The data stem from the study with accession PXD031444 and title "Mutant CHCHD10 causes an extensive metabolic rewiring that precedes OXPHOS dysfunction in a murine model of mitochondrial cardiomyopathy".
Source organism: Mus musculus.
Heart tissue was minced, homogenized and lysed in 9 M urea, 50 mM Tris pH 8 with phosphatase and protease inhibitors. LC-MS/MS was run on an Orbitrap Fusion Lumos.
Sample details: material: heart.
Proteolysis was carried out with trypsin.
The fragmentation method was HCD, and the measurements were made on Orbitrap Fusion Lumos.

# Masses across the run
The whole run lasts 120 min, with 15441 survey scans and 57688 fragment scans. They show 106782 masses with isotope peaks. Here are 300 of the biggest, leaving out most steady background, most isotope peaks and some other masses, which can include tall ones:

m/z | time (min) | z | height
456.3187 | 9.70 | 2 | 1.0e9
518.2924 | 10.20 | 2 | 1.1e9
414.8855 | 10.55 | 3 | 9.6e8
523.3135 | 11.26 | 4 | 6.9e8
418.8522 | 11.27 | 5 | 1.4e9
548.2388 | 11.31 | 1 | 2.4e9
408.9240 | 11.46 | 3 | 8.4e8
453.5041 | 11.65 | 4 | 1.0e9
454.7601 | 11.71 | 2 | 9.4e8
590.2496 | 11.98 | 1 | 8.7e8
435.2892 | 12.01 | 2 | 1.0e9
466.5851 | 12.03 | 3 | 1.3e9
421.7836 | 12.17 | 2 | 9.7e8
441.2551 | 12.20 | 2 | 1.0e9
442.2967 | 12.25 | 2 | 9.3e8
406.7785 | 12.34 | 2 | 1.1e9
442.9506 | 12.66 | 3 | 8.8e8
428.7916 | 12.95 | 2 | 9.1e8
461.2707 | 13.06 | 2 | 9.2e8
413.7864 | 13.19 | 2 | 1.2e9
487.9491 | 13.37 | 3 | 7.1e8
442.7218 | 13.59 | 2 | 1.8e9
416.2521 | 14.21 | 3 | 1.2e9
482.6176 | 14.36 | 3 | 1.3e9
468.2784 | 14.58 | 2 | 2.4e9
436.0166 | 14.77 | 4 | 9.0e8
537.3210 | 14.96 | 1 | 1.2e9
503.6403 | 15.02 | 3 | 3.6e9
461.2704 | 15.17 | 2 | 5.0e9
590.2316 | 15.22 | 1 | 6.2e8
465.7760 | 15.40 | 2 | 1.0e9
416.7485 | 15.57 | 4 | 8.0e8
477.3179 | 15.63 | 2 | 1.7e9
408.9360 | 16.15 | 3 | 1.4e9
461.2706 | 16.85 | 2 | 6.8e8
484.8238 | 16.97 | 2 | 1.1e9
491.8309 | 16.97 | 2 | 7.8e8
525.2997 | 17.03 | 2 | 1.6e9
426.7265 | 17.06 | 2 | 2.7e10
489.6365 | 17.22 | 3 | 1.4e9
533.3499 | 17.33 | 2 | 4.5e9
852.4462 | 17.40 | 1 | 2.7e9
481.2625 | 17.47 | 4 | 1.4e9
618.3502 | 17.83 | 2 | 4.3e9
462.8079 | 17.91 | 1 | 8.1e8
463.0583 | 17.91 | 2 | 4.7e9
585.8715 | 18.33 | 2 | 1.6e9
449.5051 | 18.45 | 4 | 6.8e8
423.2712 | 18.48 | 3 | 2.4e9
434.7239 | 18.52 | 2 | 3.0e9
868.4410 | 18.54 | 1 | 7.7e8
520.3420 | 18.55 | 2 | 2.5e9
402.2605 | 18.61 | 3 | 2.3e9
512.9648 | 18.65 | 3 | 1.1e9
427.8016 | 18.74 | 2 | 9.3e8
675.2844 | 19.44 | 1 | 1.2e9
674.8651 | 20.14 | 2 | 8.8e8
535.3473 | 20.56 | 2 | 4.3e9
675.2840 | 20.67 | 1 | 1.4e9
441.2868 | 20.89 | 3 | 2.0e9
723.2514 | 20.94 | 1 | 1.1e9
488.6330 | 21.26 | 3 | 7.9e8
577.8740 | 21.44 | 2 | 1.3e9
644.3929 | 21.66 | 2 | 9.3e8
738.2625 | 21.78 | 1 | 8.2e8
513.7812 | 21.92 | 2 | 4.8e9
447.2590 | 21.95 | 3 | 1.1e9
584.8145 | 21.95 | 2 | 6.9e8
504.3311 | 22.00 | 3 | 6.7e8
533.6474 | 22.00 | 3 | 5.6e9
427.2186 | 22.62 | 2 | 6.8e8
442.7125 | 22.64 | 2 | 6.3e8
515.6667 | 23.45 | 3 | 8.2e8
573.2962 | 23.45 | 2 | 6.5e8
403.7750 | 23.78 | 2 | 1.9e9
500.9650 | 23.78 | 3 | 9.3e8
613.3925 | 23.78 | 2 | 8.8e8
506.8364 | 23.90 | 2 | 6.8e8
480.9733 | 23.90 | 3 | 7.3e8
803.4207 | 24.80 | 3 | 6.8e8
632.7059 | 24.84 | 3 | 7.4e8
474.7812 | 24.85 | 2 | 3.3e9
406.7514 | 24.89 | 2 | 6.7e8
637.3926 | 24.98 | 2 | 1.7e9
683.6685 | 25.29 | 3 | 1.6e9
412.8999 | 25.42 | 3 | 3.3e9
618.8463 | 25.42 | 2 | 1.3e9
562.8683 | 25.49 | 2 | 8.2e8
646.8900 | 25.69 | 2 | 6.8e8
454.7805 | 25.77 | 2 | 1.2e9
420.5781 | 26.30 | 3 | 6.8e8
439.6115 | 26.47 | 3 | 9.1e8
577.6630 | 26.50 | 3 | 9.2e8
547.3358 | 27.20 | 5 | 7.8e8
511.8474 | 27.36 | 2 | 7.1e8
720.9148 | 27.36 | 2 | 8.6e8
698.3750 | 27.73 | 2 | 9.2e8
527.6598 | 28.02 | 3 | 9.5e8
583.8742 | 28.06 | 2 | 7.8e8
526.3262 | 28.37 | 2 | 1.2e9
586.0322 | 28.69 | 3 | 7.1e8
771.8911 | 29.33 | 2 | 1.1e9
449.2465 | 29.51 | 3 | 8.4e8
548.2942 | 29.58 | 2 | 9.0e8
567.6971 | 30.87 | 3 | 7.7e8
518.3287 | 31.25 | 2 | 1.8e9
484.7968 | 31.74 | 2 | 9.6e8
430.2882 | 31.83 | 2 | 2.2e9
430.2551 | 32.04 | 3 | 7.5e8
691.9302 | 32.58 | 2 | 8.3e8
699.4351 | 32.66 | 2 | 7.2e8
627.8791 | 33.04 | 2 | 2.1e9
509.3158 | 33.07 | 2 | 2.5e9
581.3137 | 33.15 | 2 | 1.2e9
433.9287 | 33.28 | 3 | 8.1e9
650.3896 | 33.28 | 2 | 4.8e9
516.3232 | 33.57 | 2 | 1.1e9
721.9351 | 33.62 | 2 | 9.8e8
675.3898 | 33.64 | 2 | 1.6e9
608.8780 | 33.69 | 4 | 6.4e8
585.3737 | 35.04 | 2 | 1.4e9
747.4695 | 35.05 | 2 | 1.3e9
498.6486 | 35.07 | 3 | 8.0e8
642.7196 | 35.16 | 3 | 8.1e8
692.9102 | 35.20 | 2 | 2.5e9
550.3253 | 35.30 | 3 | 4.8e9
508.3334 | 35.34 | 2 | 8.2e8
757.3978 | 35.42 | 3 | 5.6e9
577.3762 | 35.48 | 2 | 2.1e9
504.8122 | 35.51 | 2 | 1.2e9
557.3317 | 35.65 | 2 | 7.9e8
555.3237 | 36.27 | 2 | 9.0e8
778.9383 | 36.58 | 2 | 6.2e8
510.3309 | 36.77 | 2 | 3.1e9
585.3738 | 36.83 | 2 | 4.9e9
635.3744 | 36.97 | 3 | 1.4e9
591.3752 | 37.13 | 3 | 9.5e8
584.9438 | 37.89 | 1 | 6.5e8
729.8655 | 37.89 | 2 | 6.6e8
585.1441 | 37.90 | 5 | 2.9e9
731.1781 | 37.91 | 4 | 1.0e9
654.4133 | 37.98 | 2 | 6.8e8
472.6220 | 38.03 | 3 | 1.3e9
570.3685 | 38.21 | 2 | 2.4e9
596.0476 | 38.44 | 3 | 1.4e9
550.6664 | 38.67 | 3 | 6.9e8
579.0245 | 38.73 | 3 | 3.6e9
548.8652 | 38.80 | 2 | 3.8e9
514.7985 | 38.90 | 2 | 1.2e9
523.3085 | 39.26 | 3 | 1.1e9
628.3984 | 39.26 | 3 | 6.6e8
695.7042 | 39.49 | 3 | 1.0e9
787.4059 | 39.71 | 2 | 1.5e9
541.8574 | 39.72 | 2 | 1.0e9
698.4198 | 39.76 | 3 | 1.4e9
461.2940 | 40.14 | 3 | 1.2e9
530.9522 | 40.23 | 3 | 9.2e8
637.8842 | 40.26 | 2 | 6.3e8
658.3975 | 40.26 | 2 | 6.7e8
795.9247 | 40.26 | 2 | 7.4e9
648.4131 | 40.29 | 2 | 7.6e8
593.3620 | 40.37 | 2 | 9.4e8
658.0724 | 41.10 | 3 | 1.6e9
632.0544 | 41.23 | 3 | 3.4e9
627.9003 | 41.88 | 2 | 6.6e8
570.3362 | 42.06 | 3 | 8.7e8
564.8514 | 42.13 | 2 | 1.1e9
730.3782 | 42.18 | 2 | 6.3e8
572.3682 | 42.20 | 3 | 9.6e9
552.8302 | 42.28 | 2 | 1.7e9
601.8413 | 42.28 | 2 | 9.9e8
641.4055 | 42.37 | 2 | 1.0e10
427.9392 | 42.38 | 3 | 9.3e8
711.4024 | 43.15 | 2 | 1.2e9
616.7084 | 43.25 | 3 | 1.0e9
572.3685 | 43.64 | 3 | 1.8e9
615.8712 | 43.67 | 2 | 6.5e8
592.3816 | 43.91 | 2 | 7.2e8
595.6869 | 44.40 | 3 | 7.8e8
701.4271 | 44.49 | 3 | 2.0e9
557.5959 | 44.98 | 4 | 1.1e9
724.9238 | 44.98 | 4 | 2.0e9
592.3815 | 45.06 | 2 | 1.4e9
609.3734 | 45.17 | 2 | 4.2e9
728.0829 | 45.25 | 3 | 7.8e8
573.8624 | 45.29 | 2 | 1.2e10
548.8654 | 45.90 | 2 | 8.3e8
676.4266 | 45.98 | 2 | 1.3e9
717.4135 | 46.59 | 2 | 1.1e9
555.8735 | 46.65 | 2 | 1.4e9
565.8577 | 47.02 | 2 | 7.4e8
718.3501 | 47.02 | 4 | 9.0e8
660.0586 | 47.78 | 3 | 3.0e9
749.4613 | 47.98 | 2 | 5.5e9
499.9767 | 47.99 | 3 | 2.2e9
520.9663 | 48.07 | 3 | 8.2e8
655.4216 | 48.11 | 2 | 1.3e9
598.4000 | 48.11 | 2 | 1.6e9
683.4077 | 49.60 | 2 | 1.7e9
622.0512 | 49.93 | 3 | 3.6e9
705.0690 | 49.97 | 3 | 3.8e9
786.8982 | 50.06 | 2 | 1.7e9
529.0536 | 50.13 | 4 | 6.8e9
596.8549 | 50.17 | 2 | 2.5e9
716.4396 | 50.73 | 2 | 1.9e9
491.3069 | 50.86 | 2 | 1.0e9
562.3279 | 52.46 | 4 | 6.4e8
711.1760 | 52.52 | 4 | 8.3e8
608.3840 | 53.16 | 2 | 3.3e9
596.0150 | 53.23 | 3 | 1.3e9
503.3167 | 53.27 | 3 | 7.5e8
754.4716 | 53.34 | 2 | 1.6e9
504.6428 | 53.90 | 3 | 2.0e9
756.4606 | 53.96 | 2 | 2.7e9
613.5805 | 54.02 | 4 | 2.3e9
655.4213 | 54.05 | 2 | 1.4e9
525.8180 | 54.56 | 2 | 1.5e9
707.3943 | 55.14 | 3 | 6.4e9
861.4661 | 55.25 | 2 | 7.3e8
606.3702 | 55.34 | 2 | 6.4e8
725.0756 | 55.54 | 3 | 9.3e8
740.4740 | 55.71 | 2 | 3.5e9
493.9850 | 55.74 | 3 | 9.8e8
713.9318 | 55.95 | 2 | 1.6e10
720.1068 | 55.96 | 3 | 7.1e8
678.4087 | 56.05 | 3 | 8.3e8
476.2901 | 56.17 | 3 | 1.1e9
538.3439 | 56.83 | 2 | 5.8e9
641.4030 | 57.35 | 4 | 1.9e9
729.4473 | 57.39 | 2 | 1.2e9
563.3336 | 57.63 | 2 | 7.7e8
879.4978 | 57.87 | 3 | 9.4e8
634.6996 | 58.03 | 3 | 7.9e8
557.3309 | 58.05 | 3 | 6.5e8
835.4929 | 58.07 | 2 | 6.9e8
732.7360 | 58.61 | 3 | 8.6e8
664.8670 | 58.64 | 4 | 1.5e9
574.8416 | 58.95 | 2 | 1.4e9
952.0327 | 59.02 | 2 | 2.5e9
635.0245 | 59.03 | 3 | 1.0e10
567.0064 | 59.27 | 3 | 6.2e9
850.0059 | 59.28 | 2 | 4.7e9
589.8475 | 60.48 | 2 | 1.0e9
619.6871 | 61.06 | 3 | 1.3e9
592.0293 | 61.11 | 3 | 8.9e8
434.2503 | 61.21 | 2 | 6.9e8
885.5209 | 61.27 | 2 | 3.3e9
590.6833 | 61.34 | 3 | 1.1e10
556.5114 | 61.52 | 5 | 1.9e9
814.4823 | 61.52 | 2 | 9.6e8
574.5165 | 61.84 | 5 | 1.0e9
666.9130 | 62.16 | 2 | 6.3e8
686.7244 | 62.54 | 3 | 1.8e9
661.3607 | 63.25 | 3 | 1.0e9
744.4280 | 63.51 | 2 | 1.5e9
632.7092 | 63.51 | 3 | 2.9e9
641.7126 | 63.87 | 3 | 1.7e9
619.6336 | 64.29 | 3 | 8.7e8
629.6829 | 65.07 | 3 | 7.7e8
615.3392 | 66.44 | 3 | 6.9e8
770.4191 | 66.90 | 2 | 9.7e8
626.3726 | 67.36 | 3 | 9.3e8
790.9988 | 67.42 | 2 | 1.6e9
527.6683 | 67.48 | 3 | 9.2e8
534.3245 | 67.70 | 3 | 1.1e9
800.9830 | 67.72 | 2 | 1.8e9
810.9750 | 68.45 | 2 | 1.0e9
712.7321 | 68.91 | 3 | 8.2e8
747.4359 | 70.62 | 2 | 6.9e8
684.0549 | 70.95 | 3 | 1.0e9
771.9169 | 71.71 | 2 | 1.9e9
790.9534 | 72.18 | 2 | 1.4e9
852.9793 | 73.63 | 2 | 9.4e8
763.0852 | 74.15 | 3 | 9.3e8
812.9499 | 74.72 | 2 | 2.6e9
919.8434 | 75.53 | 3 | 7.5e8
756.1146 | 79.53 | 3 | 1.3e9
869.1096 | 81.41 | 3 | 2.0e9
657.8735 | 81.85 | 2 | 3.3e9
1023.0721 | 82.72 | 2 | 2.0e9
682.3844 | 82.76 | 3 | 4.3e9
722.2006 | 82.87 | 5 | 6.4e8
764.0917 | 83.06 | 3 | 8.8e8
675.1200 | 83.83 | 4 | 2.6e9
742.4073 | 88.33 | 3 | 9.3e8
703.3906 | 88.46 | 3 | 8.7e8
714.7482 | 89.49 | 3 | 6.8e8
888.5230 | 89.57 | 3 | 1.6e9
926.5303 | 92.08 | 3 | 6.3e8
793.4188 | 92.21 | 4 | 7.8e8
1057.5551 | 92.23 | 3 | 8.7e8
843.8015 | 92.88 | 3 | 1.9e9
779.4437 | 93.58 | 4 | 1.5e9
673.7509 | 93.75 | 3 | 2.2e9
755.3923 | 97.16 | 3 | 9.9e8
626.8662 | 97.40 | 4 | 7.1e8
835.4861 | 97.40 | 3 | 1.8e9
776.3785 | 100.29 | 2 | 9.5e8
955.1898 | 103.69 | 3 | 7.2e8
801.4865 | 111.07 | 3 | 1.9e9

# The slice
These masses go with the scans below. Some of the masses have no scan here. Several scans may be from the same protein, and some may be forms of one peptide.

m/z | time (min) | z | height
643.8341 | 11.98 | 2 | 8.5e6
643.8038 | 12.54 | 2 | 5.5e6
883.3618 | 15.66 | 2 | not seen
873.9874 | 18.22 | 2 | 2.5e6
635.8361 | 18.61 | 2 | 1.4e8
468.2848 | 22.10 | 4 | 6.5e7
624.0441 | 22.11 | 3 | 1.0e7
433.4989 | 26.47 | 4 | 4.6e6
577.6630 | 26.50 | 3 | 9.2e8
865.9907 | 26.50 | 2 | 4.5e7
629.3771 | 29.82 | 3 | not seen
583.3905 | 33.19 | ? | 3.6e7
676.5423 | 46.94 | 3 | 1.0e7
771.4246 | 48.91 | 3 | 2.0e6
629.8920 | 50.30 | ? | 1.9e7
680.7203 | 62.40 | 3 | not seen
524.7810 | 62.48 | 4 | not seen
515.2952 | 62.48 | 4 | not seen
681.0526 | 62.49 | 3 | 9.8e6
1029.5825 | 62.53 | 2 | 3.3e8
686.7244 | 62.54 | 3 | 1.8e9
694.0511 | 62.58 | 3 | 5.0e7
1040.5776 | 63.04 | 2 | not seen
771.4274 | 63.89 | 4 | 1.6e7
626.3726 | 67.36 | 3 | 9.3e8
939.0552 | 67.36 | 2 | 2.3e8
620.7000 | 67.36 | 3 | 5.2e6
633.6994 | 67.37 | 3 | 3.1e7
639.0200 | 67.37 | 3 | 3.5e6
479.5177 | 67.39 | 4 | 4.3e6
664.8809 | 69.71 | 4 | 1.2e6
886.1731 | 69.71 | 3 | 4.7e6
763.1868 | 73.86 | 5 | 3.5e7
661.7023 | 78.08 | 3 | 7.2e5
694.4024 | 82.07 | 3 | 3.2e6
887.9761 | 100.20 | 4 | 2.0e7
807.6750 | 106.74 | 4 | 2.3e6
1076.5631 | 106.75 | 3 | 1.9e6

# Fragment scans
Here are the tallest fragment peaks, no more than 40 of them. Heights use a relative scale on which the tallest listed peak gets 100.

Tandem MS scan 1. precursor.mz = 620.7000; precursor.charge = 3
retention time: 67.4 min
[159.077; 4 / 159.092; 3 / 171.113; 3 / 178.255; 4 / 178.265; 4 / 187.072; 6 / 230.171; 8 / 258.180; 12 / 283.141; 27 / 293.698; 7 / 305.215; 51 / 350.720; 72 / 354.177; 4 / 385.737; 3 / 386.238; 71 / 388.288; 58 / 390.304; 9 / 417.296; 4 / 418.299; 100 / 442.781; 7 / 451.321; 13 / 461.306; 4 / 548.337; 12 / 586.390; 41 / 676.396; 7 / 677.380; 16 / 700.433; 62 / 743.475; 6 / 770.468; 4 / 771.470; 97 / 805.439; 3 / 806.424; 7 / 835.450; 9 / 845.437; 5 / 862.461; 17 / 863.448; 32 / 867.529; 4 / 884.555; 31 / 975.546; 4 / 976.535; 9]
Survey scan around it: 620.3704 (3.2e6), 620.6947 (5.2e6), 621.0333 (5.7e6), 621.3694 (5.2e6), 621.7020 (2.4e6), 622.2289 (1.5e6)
Top hit: [TMTpro]-LPANALLGEEN[Ammonia-loss]K[TMTpro]
Estimated confidence: 0.75
Other contenders: another sequence or form, 0.25
Ions assigned:
ion	m/z
int(GE-CO)	159.077
int(LG)	171.113
int(GE)	187.072
int(PAN)	283.141
tag ion	305.215
int(PANA)	354.177
a1	390.304
b1	418.299
y1	451.321
y2	548.337
b3	586.390
y3	677.380
b4	700.433
a5	743.475
b5	771.470
y4	806.424
y5-H2O	845.437
y5	863.448
b6-NH3	867.529
b6	884.555
y6	976.535

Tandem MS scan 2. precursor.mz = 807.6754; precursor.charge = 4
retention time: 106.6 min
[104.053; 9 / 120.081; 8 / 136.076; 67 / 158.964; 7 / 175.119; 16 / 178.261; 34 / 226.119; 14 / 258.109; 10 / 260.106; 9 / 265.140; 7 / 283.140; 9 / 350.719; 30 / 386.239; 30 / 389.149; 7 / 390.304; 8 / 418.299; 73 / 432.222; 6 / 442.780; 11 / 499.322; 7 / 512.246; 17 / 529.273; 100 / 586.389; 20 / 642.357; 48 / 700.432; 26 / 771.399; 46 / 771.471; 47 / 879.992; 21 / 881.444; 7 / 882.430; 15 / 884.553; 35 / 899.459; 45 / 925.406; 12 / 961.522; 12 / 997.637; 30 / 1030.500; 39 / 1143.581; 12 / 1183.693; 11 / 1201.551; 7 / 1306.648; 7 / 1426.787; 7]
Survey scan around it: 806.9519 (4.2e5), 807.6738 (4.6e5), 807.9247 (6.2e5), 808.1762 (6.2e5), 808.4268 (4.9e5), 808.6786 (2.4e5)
Top hit: LPANALLGEENK[TMTpro]GFYYLMQELPQER
Estimated confidence: 0.90
Ions assigned:
ion	m/z
immonium M	104.053
immonium F	120.081
immonium Y	136.076
y1	175.119
int(PQ)	226.119
int(QE)	258.109
int(MQ)	260.106
y4^2	265.140
int(PAN)	283.140
int(MQE)	389.149
y3	432.222
y4-NH3	512.246
y4	529.273
y5	642.357
y6	771.399
b14^2	879.992
y7-H2O	881.444
y7-NH3	882.430
y7	899.459
b15^2	961.522
y8	1030.500
y9	1143.581
y10	1306.648

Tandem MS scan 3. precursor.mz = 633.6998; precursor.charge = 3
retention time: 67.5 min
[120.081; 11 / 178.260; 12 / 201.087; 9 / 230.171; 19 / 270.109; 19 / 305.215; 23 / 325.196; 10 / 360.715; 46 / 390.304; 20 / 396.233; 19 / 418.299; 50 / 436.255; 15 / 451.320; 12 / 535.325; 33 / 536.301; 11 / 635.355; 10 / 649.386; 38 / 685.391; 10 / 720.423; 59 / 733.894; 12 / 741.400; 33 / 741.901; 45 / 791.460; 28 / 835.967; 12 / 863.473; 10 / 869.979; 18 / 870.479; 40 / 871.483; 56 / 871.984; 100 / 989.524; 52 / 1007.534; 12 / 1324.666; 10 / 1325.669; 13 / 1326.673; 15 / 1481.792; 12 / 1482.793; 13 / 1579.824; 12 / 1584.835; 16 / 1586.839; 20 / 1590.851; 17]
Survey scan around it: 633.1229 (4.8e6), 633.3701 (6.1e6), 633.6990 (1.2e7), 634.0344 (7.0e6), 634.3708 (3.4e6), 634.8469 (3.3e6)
Top hit: unassigned

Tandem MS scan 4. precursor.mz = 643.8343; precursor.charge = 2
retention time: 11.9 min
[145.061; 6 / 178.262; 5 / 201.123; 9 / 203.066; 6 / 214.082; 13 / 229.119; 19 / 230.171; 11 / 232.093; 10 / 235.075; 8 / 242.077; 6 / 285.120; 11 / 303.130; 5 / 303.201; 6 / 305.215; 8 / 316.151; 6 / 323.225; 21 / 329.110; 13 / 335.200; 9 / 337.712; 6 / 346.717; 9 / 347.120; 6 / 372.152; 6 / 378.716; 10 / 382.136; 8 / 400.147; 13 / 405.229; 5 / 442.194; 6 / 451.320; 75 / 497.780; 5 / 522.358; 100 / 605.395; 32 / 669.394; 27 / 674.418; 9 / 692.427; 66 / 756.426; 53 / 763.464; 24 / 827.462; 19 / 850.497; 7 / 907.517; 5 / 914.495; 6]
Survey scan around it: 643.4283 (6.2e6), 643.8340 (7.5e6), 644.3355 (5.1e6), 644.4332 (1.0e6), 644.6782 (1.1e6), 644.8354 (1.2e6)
Top hit: LDSGSASM[Oxidation]AK[TMTpro]
Estimated confidence: 0.99
Ions assigned:
ion	m/z
int(SG)	145.061
a2	201.123
int(DS)	203.066
int(SGS-H2O)	214.082
b2	229.119
int(SGS)	232.093
int(SM[Oxidation])	235.075
int(SGSA)	303.130
tag ion	305.215
b3	316.151
int(DSGS)	347.120
y5-H2O^2	405.229
b5-H2O	442.194
y1	451.320
y2	522.358
y3-CH4SO	605.395
y3	669.394
y4-CH4SO	692.427
y4	756.426
y5-CH4SO	763.464
y5	827.462
y6-CH4SO	850.497
y7-CH4SO	907.517
y6	914.495

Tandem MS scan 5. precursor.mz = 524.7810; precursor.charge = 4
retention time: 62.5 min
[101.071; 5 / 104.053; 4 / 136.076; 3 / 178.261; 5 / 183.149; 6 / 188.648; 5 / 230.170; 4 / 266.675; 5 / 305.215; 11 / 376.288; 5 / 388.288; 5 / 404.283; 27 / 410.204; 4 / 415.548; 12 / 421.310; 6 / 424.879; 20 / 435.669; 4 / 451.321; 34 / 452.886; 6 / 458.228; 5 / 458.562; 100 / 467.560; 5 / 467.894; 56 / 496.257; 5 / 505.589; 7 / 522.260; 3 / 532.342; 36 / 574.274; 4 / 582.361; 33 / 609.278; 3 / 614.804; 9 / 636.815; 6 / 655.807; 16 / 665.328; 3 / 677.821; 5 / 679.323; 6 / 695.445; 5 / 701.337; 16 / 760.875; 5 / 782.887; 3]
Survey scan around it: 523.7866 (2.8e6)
Top hit: [TMTpro]-VQPIYGGTNEIMK[TMTpro] with a calcium ion in place of two protons (+37.947 Da) (unlocalised)
Estimated confidence: 0.90
Ions assigned:
ion	m/z
immonium Q	101.071
immonium M	104.053
immonium Y	136.076
tag ion	305.215
a1	376.288
b1	404.283
y1	451.321
b2	532.342
y2	582.361
y9^2	677.821
y3	695.445
y11^2	782.887

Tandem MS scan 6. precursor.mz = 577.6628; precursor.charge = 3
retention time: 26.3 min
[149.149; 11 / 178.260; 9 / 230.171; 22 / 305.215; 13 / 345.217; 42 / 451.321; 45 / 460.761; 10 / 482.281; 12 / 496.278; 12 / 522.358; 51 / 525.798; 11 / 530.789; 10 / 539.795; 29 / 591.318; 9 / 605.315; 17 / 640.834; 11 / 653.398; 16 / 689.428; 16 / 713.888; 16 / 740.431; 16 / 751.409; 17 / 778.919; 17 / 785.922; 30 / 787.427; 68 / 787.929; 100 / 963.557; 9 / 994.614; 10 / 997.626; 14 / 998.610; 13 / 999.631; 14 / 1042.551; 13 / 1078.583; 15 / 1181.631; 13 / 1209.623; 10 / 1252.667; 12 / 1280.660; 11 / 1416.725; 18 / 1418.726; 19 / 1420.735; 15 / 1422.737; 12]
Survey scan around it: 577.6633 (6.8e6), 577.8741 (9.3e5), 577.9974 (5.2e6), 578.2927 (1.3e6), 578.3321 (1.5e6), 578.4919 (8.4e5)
Top hit: [TMTpro]-RLDSGSASMAK[TMTpro]
Estimated confidence: 0.99
Ions assigned:
ion	m/z
tag ion	305.215
b3^2	345.217
y1	451.321
b6^2	460.761
b7^2	496.278
y2	522.358
b8-H2O^2	530.789
b8^2	539.795
b9^2	605.315
b10^2	640.834
y3	653.398
b3	689.428
y4	740.431
y8	1042.551
b8	1078.583
a9	1181.631
b9	1209.623
a10	1252.667
b10	1280.660

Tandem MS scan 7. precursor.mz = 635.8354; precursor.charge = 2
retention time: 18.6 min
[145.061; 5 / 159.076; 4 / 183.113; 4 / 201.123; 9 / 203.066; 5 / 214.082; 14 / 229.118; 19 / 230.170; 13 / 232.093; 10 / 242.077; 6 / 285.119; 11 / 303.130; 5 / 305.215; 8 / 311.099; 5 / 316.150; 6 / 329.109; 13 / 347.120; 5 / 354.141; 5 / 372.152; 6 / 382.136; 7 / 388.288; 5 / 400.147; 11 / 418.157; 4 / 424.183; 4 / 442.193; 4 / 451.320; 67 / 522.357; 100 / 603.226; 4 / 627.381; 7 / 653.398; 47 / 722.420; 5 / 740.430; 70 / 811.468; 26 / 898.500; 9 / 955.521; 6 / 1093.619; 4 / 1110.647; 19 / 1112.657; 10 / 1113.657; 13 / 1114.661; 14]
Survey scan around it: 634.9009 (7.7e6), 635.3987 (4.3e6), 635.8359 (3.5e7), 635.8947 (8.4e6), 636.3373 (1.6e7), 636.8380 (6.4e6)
Against scan 4, this peptide measures about 16.00 Da lighter. Shared peaks include scan 4's b2, b3, y1 and y2. Moved by the same mass: that scan's y3 to 653.398, y4 to 740.430, y5 to 811.468, y6 to 898.500.
Top hit: LDSGSASMAK[TMTpro]
Estimated confidence: 0.99
Ions assigned:
ion	m/z
int(SG)	145.061
int(SA)	159.076
a2	201.123
int(DS)	203.066
int(SGS-H2O)	214.082
b2	229.118
int(SGS)	232.093
int(SGSA)	303.130
tag ion	305.215
b3	316.150
int(DSGS)	347.120
b5-H2O	442.193
y1	451.320
y2	522.357
y3	653.398
y4-H2O	722.420
y4	740.430
y5	811.468
y6	898.500
y7	955.521

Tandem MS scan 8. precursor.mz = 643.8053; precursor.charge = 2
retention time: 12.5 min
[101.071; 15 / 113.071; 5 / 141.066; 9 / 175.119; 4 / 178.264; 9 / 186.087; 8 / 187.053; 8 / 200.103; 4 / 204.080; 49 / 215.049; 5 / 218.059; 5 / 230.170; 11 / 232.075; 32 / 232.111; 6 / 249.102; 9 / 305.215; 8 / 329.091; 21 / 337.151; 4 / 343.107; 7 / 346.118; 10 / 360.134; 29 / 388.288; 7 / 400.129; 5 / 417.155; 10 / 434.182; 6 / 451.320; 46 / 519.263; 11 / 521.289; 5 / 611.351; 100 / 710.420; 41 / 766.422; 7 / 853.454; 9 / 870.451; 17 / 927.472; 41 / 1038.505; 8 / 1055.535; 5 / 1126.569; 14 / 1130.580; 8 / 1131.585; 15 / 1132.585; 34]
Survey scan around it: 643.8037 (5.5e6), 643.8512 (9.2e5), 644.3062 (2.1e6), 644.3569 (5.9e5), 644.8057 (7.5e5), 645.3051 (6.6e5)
Top hit: C[Carbamidomethyl]AQGC[Carbamidomethyl]VC[Carbamidomethyl]K[TMTpro]
Estimated confidence: 0.99
Ions assigned:
ion	m/z
immonium Q	101.071
int(QG)	186.087
int(AQ)	200.103
a2	204.080
int(GC[Carbamidomethyl])	218.059
b2	232.075
tag ion	305.215
b3-NH3	343.107
int(QGC[Carbamidomethyl])	346.118
b3	360.134
b4-NH3	400.129
b4	417.155
y1	451.320
y2	611.351
y3	710.420
y4	870.451
y5	927.472
y6-NH3	1038.505
y6	1055.535
y7	1126.569

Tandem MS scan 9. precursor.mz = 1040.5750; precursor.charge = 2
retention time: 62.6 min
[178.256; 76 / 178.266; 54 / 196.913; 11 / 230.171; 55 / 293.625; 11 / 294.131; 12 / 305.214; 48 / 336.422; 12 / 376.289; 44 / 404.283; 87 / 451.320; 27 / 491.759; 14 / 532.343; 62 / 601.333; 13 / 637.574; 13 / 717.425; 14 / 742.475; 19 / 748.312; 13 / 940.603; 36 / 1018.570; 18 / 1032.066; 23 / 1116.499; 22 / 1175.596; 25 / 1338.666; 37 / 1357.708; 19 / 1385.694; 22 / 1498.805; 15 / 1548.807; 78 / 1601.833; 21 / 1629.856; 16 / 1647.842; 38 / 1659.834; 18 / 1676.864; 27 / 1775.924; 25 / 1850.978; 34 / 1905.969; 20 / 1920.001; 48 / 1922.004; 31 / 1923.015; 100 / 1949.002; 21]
Relative to scan 5, the neutral mass is about 15.96 Da lighter. Shared peaks include scan 5's b1, b2 and y1.
Top hit: [TMTpro]-VQPIYGGTNEIMK[TMTpro] plus a sodium ion in place of a proton (+21.982 Da), site not determined
Estimated confidence: 0.90
Ions assigned:
ion	m/z
tag ion	305.214
a1	376.289
b1	404.283
y1	451.320
b2	532.343
b4	742.475
p-NH3^2	1032.066
y8	1175.596
y9	1338.666
a10	1357.708
b10	1385.694
b11	1498.805
y11	1548.807
y12-NH3	1659.834
y12	1676.864

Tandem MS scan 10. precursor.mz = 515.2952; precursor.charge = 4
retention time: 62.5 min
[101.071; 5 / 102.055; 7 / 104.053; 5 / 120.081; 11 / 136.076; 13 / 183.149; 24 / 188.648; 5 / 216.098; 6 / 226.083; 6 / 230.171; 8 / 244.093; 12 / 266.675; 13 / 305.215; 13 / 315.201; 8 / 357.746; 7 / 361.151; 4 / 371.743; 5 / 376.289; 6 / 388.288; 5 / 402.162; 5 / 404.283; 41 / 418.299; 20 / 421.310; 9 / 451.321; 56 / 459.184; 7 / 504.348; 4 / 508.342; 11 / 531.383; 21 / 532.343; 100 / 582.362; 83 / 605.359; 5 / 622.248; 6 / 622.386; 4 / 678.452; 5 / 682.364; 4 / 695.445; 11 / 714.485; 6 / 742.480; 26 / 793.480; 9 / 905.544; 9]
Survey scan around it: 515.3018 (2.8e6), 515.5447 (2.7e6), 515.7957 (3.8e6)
Against scan 9, this peptide measures about 21.98 Da lighter. Shared peaks include that scan's b1, b2, b4 and y1.
Top hit: [TMTpro]-VQPIYGGTNEIMK[TMTpro]
Estimated confidence: 0.99
Ions assigned:
ion	m/z
immonium Q	101.071
immonium E	102.055
immonium M	104.053
immonium Y	136.076
int(TN)	216.098
int(NE-H2O)	226.083
int(NE)	244.093
tag ion	305.215
a1	376.289
int(GTNE)	402.162
b1	404.283
y1	451.321
a2	504.348
b2	532.343
y2	582.362
y3	695.445
a4	714.485
b4	742.480
b5	905.544

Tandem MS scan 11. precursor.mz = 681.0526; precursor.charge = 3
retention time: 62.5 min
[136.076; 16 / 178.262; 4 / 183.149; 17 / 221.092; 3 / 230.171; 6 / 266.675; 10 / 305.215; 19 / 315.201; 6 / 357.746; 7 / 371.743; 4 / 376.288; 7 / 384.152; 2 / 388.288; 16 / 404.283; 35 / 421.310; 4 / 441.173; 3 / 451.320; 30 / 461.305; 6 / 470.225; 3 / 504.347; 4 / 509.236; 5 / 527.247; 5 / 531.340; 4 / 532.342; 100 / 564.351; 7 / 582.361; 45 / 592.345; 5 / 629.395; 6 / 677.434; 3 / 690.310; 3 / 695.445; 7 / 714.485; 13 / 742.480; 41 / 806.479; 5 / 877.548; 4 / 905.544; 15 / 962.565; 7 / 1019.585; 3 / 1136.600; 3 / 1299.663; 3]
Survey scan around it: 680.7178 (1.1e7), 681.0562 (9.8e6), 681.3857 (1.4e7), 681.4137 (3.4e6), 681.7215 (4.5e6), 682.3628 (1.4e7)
Top hit: [TMTpro]-VQPIYGGTN[Ammonia-loss]EIMK[TMTpro]
Estimated confidence: 0.40
Other contenders: another sequence or form, 0.60
Ions assigned:
ion	m/z
immonium Y	136.076
int(YG)	221.092
tag ion	305.215
a1	376.288
b1	404.283
y1	451.320
a2	504.347
b2	532.342
y2-H2O	564.351
y2	582.361
b3	629.395
y3-H2O	677.434
y3	695.445
a4	714.485
b4	742.480
y4-H2O	806.479
a5	877.548
b5	905.544
b6	962.565
b7	1019.585
y8	1136.600
y9	1299.663

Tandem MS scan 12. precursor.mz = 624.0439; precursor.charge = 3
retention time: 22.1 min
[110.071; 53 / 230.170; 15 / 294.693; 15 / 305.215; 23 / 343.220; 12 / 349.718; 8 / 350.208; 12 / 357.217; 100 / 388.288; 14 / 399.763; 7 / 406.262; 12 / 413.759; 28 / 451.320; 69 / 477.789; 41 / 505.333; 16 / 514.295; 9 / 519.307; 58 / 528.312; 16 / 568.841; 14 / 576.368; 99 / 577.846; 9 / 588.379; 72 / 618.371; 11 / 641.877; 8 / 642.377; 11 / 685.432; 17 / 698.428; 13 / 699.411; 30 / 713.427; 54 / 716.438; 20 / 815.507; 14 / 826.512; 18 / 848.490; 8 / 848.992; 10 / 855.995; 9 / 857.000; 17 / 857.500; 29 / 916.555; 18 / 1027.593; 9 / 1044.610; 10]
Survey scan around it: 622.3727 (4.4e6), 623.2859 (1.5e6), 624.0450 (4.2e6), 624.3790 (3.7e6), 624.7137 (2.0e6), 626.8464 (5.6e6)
Top hit: [TMTpro]-TVAHIQTVQHK[TMTpro]
Estimated confidence: 0.99
Ions assigned:
ion	m/z
immonium H	110.071
y2^2	294.693
tag ion	305.215
y3-NH3^2	350.208
b4^2	357.217
b1	406.262
b5^2	413.759
y1	451.320
b6^2	477.789
b2	505.333
y6-NH3^2	514.295
b7-H2O^2	519.307
b7^2	528.312
b8-H2O^2	568.841
b3	576.368
b8^2	577.846
y2	588.379
p-NH3^3	618.371
b9^2	641.877
b9^2 isotope	642.377
a4	685.432
y3-H2O	698.428
y3-NH3	699.411
b4	713.427
y3	716.438
y4	815.507
b5	826.512
y5	916.555
y6-NH3	1027.593
y6	1044.610

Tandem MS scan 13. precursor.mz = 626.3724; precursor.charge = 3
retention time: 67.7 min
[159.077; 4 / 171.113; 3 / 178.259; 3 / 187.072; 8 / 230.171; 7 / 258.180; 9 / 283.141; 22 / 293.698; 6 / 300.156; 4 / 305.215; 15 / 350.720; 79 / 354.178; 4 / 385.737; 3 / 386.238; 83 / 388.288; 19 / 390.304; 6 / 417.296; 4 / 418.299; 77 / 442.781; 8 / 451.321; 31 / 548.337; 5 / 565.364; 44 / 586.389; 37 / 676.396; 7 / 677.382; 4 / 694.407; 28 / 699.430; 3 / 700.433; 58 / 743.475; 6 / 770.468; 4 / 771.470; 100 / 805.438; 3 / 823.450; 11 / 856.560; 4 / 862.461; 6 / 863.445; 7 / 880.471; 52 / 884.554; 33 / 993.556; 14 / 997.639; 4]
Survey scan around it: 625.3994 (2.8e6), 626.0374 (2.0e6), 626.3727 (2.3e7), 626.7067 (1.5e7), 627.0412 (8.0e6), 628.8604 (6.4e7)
Top hit: [TMTpro]-LPANALLGEENK[TMTpro]
Estimated confidence: 0.99
Ions assigned:
ion	m/z
int(GE-CO)	159.077
int(LG)	171.113
int(GE)	187.072
int(PAN)	283.141
int(LGE)	300.156
tag ion	305.215
int(PANA)	354.178
a1	390.304
b1	418.299
y1	451.321
y2-NH3	548.337
y2	565.364
b3	586.389
y3-H2O	676.396
y3-NH3	677.382
y3	694.407
b4	700.433
a5	743.475
b5	771.470
y4-H2O	805.438
y4	823.450
a6	856.560
y5-H2O	862.461
y5-NH3	863.445
y5	880.471
b6	884.554
y6	993.556
b7	997.639

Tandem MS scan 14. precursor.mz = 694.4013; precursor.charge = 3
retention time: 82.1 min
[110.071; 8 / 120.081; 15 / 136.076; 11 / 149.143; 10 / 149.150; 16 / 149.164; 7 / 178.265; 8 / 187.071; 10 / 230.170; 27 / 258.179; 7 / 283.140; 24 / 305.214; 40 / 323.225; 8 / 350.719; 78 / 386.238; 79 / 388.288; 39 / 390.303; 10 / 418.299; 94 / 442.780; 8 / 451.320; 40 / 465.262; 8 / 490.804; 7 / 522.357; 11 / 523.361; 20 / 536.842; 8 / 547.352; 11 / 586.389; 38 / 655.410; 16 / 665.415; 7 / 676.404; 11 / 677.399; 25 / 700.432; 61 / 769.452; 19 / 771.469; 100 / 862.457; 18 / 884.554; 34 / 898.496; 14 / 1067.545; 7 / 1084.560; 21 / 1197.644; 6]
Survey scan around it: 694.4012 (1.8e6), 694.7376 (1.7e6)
Against scan 13, the neutral mass is about 204.09 Da heavier. Shared peaks include scan 13's b1, b3, b4, b5 and b6. Moved by the same mass: scan 13's y1 to 655.410 (y3 here), y2 to 769.452 (y4 here), y3 to 898.496 (y5 here), y5 to 1084.560 (y7 here), y6 to 1197.644 (y8 here).
Top hit: [TMTpro]-LPANALLGEENK[TMTpro]GF
Estimated confidence: 0.99
Ions assigned:
ion	m/z
immonium F	120.081
int(GE)	187.071
int(PAN)	283.140
tag ion	305.214
a1	390.303
b1	418.299
int(NK[TMTpro])	547.352
b3	586.389
y3	655.410
b4	700.432
y4	769.452
b5	771.469
b6	884.554
y5	898.496
y7	1084.560
y8	1197.644

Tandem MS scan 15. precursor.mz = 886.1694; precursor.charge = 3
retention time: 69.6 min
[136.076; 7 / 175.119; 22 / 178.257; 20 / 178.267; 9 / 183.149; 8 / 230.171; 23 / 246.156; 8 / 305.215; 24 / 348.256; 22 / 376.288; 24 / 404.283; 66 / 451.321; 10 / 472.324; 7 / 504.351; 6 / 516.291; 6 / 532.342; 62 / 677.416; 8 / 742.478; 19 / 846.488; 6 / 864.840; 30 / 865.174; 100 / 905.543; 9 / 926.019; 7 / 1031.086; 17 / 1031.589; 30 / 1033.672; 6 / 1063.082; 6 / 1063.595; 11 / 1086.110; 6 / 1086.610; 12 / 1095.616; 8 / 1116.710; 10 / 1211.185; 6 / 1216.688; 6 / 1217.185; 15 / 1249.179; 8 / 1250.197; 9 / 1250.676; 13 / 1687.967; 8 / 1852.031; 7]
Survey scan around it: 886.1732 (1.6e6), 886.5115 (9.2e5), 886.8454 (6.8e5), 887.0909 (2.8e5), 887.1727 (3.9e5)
Compared with scan 10, this peptide measures about 598.33 Da heavier. Shared peaks include that scan's b1, b2, b4 and b5.
Top hit: [TMTpro]-VQPIYGGTNEIM[Oxidation]K[TMTpro]ELIAR
Estimated confidence: 0.90
Ions assigned:
ion	m/z
immonium Y	136.076
y1	175.119
y2	246.156
tag ion	305.215
a1	376.288
b1	404.283
y4	472.324
a2	504.351
b2	532.342
b4	742.478
p-CH4SO^3	864.840
b5	905.543
y16-CH4SO^2	1031.086
y16-CH4SO^2 isotope	1031.589
y6	1033.672
y16^2	1063.082
y7-CH4SO	1116.710
y13-CH4SO	1687.967

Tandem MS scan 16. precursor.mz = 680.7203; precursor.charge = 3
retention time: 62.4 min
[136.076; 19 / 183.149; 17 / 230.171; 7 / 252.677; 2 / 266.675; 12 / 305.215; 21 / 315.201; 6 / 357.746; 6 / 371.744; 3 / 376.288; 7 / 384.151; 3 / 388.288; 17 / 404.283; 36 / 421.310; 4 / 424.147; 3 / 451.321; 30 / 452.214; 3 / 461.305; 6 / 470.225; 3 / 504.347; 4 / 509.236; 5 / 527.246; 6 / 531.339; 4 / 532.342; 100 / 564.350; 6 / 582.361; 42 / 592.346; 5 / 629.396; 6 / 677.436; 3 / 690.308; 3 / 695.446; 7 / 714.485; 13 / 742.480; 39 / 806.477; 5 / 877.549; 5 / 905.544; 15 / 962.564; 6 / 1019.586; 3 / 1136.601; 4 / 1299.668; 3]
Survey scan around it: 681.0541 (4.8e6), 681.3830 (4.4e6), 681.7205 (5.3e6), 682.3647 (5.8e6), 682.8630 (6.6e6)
Against scan 10, this peptide measures about 18.01 Da lighter. Shared peaks include scan 10's b1, b2, b4, b5, y1, y2 and y3.
Top hit: [TMTpro]-VQPIYGGTNE[Dehydrated]IMK[TMTpro]
Estimated confidence: 0.60
Other contenders: [TMTpro]-VQPIYGGT[Dehydrated]NEIMK[TMTpro], 0.30
Too few site-determining ions to place the modification firmly.
Ions assigned (first sequence):
ion	m/z
immonium Y	136.076
tag ion	305.215
a1	376.288
int(GTNE[Dehydrated])	384.151
b1	404.283
y1	451.321
a2	504.347
b2	532.342
y2-H2O	564.350
y2	582.361
b3	629.396
y3-H2O	677.436
y3	695.446
a4	714.485
b4	742.480
y4	806.477
a5	877.549
b5	905.544
b6	962.564
b7	1019.586

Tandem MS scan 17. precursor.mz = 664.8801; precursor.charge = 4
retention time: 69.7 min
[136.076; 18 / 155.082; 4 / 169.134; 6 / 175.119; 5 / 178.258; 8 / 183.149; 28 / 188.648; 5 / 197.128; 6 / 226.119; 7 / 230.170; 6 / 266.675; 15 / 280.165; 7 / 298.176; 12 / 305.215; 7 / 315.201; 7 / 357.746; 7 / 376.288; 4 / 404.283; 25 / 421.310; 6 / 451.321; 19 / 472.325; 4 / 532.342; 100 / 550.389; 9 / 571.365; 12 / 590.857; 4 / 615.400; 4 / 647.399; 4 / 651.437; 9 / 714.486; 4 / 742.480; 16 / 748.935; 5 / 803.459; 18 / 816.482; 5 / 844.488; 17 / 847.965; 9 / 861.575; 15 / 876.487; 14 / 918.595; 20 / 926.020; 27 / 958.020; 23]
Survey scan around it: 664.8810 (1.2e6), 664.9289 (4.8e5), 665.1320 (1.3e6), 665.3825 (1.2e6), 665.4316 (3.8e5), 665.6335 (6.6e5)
Same neutral mass as scan 15, at another charge and at about the same time. Recurring here: scan 15's b1, b2, b4, y1 and y4.
Top hit: [TMTpro]-VQPIYGGTNEIM[Oxidation]K[TMTpro]ELIAR
Estimated confidence: 0.99
Ions assigned:
ion	m/z
immonium Y	136.076
y1	175.119
int(QP)	226.119
tag ion	305.215
a1	376.288
b1	404.283
y4	472.325
b2	532.342
y7^2	590.857
y8-CH4SO^2	615.400
y8^2	647.399
a4	714.486
b4	742.480
y13-CH4SO^2	844.488
y13^2	876.487
y14-CH4SO^2	926.020
y14^2	958.020

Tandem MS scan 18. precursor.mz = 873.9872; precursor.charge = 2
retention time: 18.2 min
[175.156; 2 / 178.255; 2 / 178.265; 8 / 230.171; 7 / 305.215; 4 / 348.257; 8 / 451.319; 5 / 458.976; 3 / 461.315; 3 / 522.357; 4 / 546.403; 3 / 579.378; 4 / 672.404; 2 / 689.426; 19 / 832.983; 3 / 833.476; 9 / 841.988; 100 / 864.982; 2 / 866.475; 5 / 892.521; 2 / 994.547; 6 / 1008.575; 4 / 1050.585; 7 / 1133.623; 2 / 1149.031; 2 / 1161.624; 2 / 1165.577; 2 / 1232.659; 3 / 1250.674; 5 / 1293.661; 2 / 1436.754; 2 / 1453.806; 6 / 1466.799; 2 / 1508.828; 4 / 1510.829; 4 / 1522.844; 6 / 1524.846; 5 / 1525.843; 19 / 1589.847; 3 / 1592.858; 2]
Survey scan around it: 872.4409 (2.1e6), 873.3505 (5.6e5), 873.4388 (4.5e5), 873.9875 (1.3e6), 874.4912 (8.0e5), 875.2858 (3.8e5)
Against scan 6, this peptide measures about 15.99 Da heavier. The peaks in common include that scan's b3, y1 and y2.
Top hit: [TMTpro]-RLDSGSASM[Oxidation]AK[TMTpro]
Estimated confidence: 0.99
Ions assigned:
ion	m/z
tag ion	305.215
y1	451.319
b1	461.315
y2	522.357
a2	546.403
b3-NH3	672.404
b3	689.426
b5	833.476
p-CH4SO^2	841.988
p-H2O^2	864.982
y8-CH4SO	994.547
b9-CH4SO	1161.624
b10-CH4SO	1232.659

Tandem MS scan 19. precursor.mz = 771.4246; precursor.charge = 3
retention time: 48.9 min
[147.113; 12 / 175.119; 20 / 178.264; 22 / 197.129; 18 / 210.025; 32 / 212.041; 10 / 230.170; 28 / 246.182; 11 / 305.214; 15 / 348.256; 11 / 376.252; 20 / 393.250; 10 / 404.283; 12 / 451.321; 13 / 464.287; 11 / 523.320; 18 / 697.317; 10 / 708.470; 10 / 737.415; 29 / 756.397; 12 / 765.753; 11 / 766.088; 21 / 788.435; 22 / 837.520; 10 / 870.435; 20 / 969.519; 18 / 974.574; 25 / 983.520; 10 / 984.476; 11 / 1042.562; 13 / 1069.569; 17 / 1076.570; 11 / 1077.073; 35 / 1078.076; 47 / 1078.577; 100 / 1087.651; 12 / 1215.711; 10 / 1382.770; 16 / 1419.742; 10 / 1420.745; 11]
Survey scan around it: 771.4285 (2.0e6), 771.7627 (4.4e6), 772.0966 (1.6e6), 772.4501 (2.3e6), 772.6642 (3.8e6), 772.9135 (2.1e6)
Top hit: [TMTpro]-AFVDSC[Carbamidomethyl]LQLHETK[TMTpro]R
Estimated confidence: 0.90
Ions assigned:
ion	m/z
y1	175.119
tag ion	305.214
a1	348.256
b1	376.252
b2	523.320
y3	708.470
b4	737.415
p-NH3^3	765.753
p-NH3^3 isotope	766.088
y10^2	788.435
y4	837.520
y5	974.574
b6	984.476
y6	1087.651
y7	1215.711

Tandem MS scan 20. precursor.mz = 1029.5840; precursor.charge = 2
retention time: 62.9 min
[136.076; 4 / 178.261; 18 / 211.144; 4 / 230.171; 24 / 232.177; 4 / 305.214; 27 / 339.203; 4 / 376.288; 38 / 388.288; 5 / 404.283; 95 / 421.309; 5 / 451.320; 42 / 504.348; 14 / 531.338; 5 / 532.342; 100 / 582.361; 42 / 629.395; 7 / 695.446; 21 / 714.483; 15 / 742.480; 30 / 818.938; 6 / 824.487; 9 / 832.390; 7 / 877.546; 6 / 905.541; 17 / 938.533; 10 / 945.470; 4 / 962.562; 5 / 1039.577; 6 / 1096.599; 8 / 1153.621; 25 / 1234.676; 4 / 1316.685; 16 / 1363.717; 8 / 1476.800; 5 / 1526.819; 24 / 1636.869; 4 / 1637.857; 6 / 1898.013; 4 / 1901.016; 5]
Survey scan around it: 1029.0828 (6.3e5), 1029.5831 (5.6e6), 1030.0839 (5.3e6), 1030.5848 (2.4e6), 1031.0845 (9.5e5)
Same neutral mass as scan 10, at another charge and at about the same time. The peaks in common include that scan's b1, b2, b4, b5, y1, y2 and y3.
Top hit: [TMTpro]-VQPIYGGTNEIMK[TMTpro]
Estimated confidence: 0.99
Ions assigned:
ion	m/z
immonium Y	136.076
int(PI)	211.144
tag ion	305.214
int(QPI)	339.203
a1	376.288
b1	404.283
y1	451.320
a2	504.348
b2	532.342
y2	582.361
b3	629.395
y3	695.446
a4	714.483
b4	742.480
y12-H2O^2	818.938
y4	824.487
a5	877.546
b5	905.541
y5	938.533
b6	962.562
y6	1039.577
y7	1096.599
y8	1153.621
b9	1234.676
y9	1316.685
b10	1363.717
b11	1476.800
y11	1526.819
y12-H2O	1636.869
y12-NH3	1637.857

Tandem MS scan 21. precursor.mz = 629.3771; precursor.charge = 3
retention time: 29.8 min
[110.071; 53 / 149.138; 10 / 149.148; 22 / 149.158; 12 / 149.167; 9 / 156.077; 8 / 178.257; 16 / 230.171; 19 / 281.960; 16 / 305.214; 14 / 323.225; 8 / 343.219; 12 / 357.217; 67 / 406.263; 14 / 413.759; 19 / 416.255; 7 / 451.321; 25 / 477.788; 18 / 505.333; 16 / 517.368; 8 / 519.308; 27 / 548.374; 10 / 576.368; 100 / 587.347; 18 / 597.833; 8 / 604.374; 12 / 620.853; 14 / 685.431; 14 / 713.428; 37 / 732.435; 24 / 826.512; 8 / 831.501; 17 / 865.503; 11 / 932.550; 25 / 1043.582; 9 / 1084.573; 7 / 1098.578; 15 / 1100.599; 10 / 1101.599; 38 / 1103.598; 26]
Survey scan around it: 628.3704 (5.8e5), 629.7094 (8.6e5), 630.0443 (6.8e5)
Relative to scan 12, the neutral mass is about 16.00 Da heavier. Shared peaks include that scan's b2, b3, b4, b4^2, b5, b5^2, b6^2 and y1. Shifted by that mass: scan 12's y2 to 604.374, y3 to 732.435, y4 to 831.501, y5 to 932.550.
Top hit: [TMTpro]-TVAHIQTVQH[Oxidation]K[TMTpro]
Estimated confidence: 0.90
Ions assigned:
ion	m/z
immonium H	110.071
tag ion	305.214
b4^2	357.217
b1	406.263
b5^2	413.759
y4^2	416.255
y1	451.321
b6^2	477.788
b2	505.333
b7-H2O^2	519.308
a3	548.374
b3	576.368
y7^2	587.347
y2	604.374
a4	685.431
b4	713.428
y3	732.435
b5	826.512
y4	831.501
y5	932.550
y6-NH3	1043.582

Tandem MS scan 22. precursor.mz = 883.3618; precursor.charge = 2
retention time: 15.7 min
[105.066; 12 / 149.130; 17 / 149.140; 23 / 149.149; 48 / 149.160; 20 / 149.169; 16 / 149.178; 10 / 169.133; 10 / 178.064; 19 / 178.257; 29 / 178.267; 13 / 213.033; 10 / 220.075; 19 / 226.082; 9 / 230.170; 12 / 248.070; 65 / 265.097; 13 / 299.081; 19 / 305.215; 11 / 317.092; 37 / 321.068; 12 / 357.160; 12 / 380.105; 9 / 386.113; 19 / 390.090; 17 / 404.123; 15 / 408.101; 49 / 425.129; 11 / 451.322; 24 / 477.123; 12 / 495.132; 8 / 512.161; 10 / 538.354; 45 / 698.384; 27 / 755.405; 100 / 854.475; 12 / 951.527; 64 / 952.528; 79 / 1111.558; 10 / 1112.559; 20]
Top hit: SC[Carbamidomethyl]C[Carbamidomethyl]SC[Carbamidomethyl]C[Carbamidomethyl]PVGC[Carbamidomethyl]SK[TMTpro]
Estimated confidence: 0.99
Ions assigned:
ion	m/z
a2	220.075
b2	248.070
tag ion	305.215
int(C[Carbamidomethyl]C[Carbamidomethyl])	321.068
int(C[Carbamidomethyl]PV)	357.160
a3	380.105
b3-H2O	390.090
b3	408.101
y1	451.322
b4-H2O	477.123
b4	495.132
y2	538.354
y3	698.384
y4	755.405
y5	854.475
y6	951.527
y7	1111.558

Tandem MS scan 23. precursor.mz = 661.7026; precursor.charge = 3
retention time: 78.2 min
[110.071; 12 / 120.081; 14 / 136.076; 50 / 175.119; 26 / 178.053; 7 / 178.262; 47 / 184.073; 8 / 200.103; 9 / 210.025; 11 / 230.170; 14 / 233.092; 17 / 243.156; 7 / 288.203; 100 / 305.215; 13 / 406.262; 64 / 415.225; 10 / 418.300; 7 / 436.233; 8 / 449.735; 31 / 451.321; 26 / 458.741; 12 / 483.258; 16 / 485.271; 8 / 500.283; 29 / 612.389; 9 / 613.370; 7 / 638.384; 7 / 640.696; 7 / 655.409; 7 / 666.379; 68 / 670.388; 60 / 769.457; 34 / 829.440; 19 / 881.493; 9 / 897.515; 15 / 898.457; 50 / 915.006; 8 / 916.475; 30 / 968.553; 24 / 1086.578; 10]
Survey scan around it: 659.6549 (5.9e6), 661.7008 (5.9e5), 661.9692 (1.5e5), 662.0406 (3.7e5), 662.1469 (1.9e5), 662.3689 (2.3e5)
Top hit: [TMTpro]-TPYYSVAQVGIPDLR
Estimated confidence: 0.99
Ions assigned:
ion	m/z
immonium Y	136.076
y1	175.119
int(AQ)	200.103
y2	288.203
tag ion	305.215
b1	406.262
y4-NH3	483.258
y4	500.283
y5	613.370
a3	638.384
b3	666.379
y6	670.388
y7	769.457
b4	829.440
y8	897.515
b5-H2O	898.457
b5	916.475
y9	968.553
b7	1086.578

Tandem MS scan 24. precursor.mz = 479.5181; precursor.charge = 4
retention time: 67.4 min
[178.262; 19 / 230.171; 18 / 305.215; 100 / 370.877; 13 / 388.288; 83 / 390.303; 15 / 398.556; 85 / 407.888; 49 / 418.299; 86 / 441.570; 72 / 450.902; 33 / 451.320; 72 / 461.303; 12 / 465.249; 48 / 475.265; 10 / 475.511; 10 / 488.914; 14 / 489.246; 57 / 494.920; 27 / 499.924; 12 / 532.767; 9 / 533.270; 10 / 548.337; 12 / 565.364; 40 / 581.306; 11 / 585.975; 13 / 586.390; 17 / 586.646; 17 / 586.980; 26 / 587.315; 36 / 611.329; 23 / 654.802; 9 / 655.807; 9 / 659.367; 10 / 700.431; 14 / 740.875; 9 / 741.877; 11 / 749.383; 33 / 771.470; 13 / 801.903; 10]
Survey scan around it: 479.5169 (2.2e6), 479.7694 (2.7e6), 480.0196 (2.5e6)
Compared with scan 13, the neutral mass is about 37.95 Da heavier. Recurring here: scan 13's b1, b3, b4, b5, y1 and y2.
Top hit: [TMTpro]-LPANALLGEENK[TMTpro] plus a calcium ion in place of two protons (+37.947 Da), site not determined
Estimated confidence: 0.90
Ions assigned:
ion	m/z
tag ion	305.215
a1	390.303
b1	418.299
y1	451.320
p-NH3^4	475.265
y2-NH3	548.337
y2	565.364
b3	586.390
b4	700.431
y11-NH3^2	740.875
y11^2	749.383
b5	771.470

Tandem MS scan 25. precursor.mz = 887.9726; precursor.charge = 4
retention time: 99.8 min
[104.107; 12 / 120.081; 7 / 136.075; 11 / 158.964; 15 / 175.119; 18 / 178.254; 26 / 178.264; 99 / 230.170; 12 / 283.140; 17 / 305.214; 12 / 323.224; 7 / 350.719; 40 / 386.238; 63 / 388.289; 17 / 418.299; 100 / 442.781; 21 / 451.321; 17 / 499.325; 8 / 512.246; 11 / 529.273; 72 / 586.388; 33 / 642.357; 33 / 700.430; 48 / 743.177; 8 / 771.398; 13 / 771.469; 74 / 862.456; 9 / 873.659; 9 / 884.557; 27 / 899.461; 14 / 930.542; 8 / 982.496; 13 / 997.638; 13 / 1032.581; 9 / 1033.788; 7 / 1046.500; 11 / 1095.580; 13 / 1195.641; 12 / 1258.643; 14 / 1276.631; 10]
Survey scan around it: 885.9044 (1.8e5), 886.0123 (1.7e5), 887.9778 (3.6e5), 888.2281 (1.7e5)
Against scan 2, this peptide measures about 321.19 Da heavier. Recurring here: that scan's y1, y4, y5, y6 and y7.
Top hit: [TMTpro]-LPANALLGEEN[Deamidated]K[TMTpro]GFYYLM[Oxidation]QELPQER
Estimated confidence: 0.90
Ions assigned:
ion	m/z
immonium F	120.081
immonium Y	136.075
y1	175.119
int(PAN)	283.140
tag ion	305.214
b1	418.299
y4-NH3	512.246
y4	529.273
b3	586.388
y5	642.357
b4	700.430
y6	771.398
b5	771.469
b6	884.557
y7	899.461
b12^2	930.542
y8-CH4SO	982.496
b7	997.638
b14^2	1032.581
y8	1046.500
y9-CH4SO	1095.580
b16^2	1195.641
y10-CH4SO	1258.643
y18^2	1276.631

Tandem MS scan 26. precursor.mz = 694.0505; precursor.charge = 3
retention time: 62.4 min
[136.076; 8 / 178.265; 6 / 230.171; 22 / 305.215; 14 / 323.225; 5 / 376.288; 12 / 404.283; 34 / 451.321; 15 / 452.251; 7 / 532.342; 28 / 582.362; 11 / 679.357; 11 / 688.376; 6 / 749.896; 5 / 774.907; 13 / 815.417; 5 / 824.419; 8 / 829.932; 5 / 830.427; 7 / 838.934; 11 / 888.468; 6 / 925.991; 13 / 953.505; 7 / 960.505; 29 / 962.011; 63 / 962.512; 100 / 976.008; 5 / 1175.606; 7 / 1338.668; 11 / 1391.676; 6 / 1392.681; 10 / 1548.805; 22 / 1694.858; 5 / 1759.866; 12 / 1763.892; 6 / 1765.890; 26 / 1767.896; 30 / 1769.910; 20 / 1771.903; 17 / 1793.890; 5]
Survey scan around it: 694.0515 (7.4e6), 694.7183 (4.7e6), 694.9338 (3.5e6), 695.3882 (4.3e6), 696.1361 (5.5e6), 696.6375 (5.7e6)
The same neutral mass as scan 9, in a different charge state and at about the same time. Recurring here: that scan's b1, b2, y1, y8, y9 and y11.
Top hit: [TMTpro]-VQPIYGGTNEIMK[TMTpro] plus a sodium ion in place of a proton (+21.982 Da), site not determined
Estimated confidence: 0.90
Ions assigned:
ion	m/z
immonium Y	136.076
tag ion	305.215
a1	376.288
b1	404.283
y1	451.321
b2	532.342
y2	582.362
p-NH3^3	688.376
y11^2	774.907
y12-H2O^2	829.932
y12-NH3^2	830.427
y12^2	838.934
y5	960.505
y8	1175.606
y9	1338.668
y11	1548.805

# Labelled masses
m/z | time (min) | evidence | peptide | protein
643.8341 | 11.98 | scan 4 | LDSGSASM[Oxidation]AK[TMTpro] | Acadl
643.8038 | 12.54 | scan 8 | C[Carbamidomethyl]AQGC[Carbamidomethyl]VC[Carbamidomethyl]K[TMTpro] | Mt1
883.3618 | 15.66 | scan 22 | SC[Carbamidomethyl]C[Carbamidomethyl]SC[Carbamidomethyl]C[Carbamidomethyl]PVGC[Carbamidomethyl]SK[TMTpro] | Mt1
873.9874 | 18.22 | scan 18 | [TMTpro]-RLDSGSASM[Oxidation]AK[TMTpro] | Acadl
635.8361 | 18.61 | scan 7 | LDSGSASMAK[TMTpro] | Acadl
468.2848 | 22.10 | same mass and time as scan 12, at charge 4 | [TMTpro]-TVAHIQTVQHK[TMTpro] | Acadl
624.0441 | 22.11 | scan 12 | [TMTpro]-TVAHIQTVQHK[TMTpro] | Acadl
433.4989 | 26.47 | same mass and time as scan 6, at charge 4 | [TMTpro]-RLDSGSASMAK[TMTpro] | Acadl
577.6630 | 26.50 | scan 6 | [TMTpro]-RLDSGSASMAK[TMTpro] | Acadl
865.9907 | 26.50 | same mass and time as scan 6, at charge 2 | [TMTpro]-RLDSGSASMAK[TMTpro] | Acadl
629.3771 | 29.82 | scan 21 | [TMTpro]-TVAHIQTVQH[Oxidation]K[TMTpro] | Acadl
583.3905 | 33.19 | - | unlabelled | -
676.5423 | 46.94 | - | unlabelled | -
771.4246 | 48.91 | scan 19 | [TMTpro]-AFVDSC[Carbamidomethyl]LQLHETK[TMTpro]R | Acadl
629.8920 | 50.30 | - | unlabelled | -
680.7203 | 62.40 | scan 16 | [TMTpro]-VQPIYGGTNE[Dehydrated]IMK[TMTpro] (site uncertain) | Acadl
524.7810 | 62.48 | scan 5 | [TMTpro]-VQPIYGGTNEIMK[TMTpro], carrying a calcium ion in place of two protons (+37.947 Da) at an undetermined site | Acadl
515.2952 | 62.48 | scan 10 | [TMTpro]-VQPIYGGTNEIMK[TMTpro] | Acadl
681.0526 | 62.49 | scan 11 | [TMTpro]-VQPIYGGTN[Ammonia-loss]EIMK[TMTpro] (only a guess) | Acadl, if the peptide is right
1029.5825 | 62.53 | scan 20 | [TMTpro]-VQPIYGGTNEIMK[TMTpro] | Acadl
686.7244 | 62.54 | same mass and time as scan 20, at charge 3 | [TMTpro]-VQPIYGGTNEIMK[TMTpro] | Acadl
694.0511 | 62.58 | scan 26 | [TMTpro]-VQPIYGGTNEIMK[TMTpro] plus a sodium ion in place of a proton (+21.982 Da), site not determined | Acadl
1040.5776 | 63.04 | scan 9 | [TMTpro]-VQPIYGGTNEIMK[TMTpro] with a sodium ion in place of a proton (+21.982 Da) (unlocalised) | Acadl
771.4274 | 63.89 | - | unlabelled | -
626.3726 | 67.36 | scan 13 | [TMTpro]-LPANALLGEENK[TMTpro] | Acadl
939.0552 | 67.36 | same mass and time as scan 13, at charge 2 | [TMTpro]-LPANALLGEENK[TMTpro] | Acadl
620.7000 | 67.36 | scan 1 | [TMTpro]-LPANALLGEEN[Ammonia-loss]K[TMTpro] (uncertain) | Acadl, if the peptide is right
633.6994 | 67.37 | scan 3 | unlabelled | -
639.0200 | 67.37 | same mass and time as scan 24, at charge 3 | [TMTpro]-LPANALLGEENK[TMTpro] + a calcium ion in place of two protons (+37.947 Da) (site open) | Acadl
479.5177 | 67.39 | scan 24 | [TMTpro]-LPANALLGEENK[TMTpro], carrying a calcium ion in place of two protons (+37.947 Da) at an undetermined site | Acadl
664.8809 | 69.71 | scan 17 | [TMTpro]-VQPIYGGTNEIM[Oxidation]K[TMTpro]ELIAR | Acadl
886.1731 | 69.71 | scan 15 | [TMTpro]-VQPIYGGTNEIM[Oxidation]K[TMTpro]ELIAR | Acadl
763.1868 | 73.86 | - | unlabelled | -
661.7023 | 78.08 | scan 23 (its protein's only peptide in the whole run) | [TMTpro]-TPYYSVAQVGIPDLR | Mon1a (rests on one peptide)
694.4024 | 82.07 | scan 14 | [TMTpro]-LPANALLGEENK[TMTpro]GF | Acadl
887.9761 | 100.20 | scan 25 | [TMTpro]-LPANALLGEEN[Deamidated]K[TMTpro]GFYYLM[Oxidation]QELPQER | Acadl
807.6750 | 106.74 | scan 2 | LPANALLGEENK[TMTpro]GFYYLMQELPQER | Acadl
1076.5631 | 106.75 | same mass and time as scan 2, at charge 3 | LPANALLGEENK[TMTpro]GFYYLMQELPQER | Acadl

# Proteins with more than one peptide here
- Scans 2, 4, 5, 6, 7, 9, 10, 12, 13, 14, 15, 16, 17, 18, 19, 20, 21, 24, 25 and 26: 9 peptides of Long-chain specific acyl-CoA dehydrogenase, mitochondrial (Acadl, P51174). These scans cover residues 268-292, 323-333, 346-369 and 407-424 of its 430 residues. Scans 1 and 11 may belong here too.
- Scans 8 and 22: 2 peptides of Metallothionein-1 (Mt1, P02802). These scans cover residues 32-51 of its 61 residues.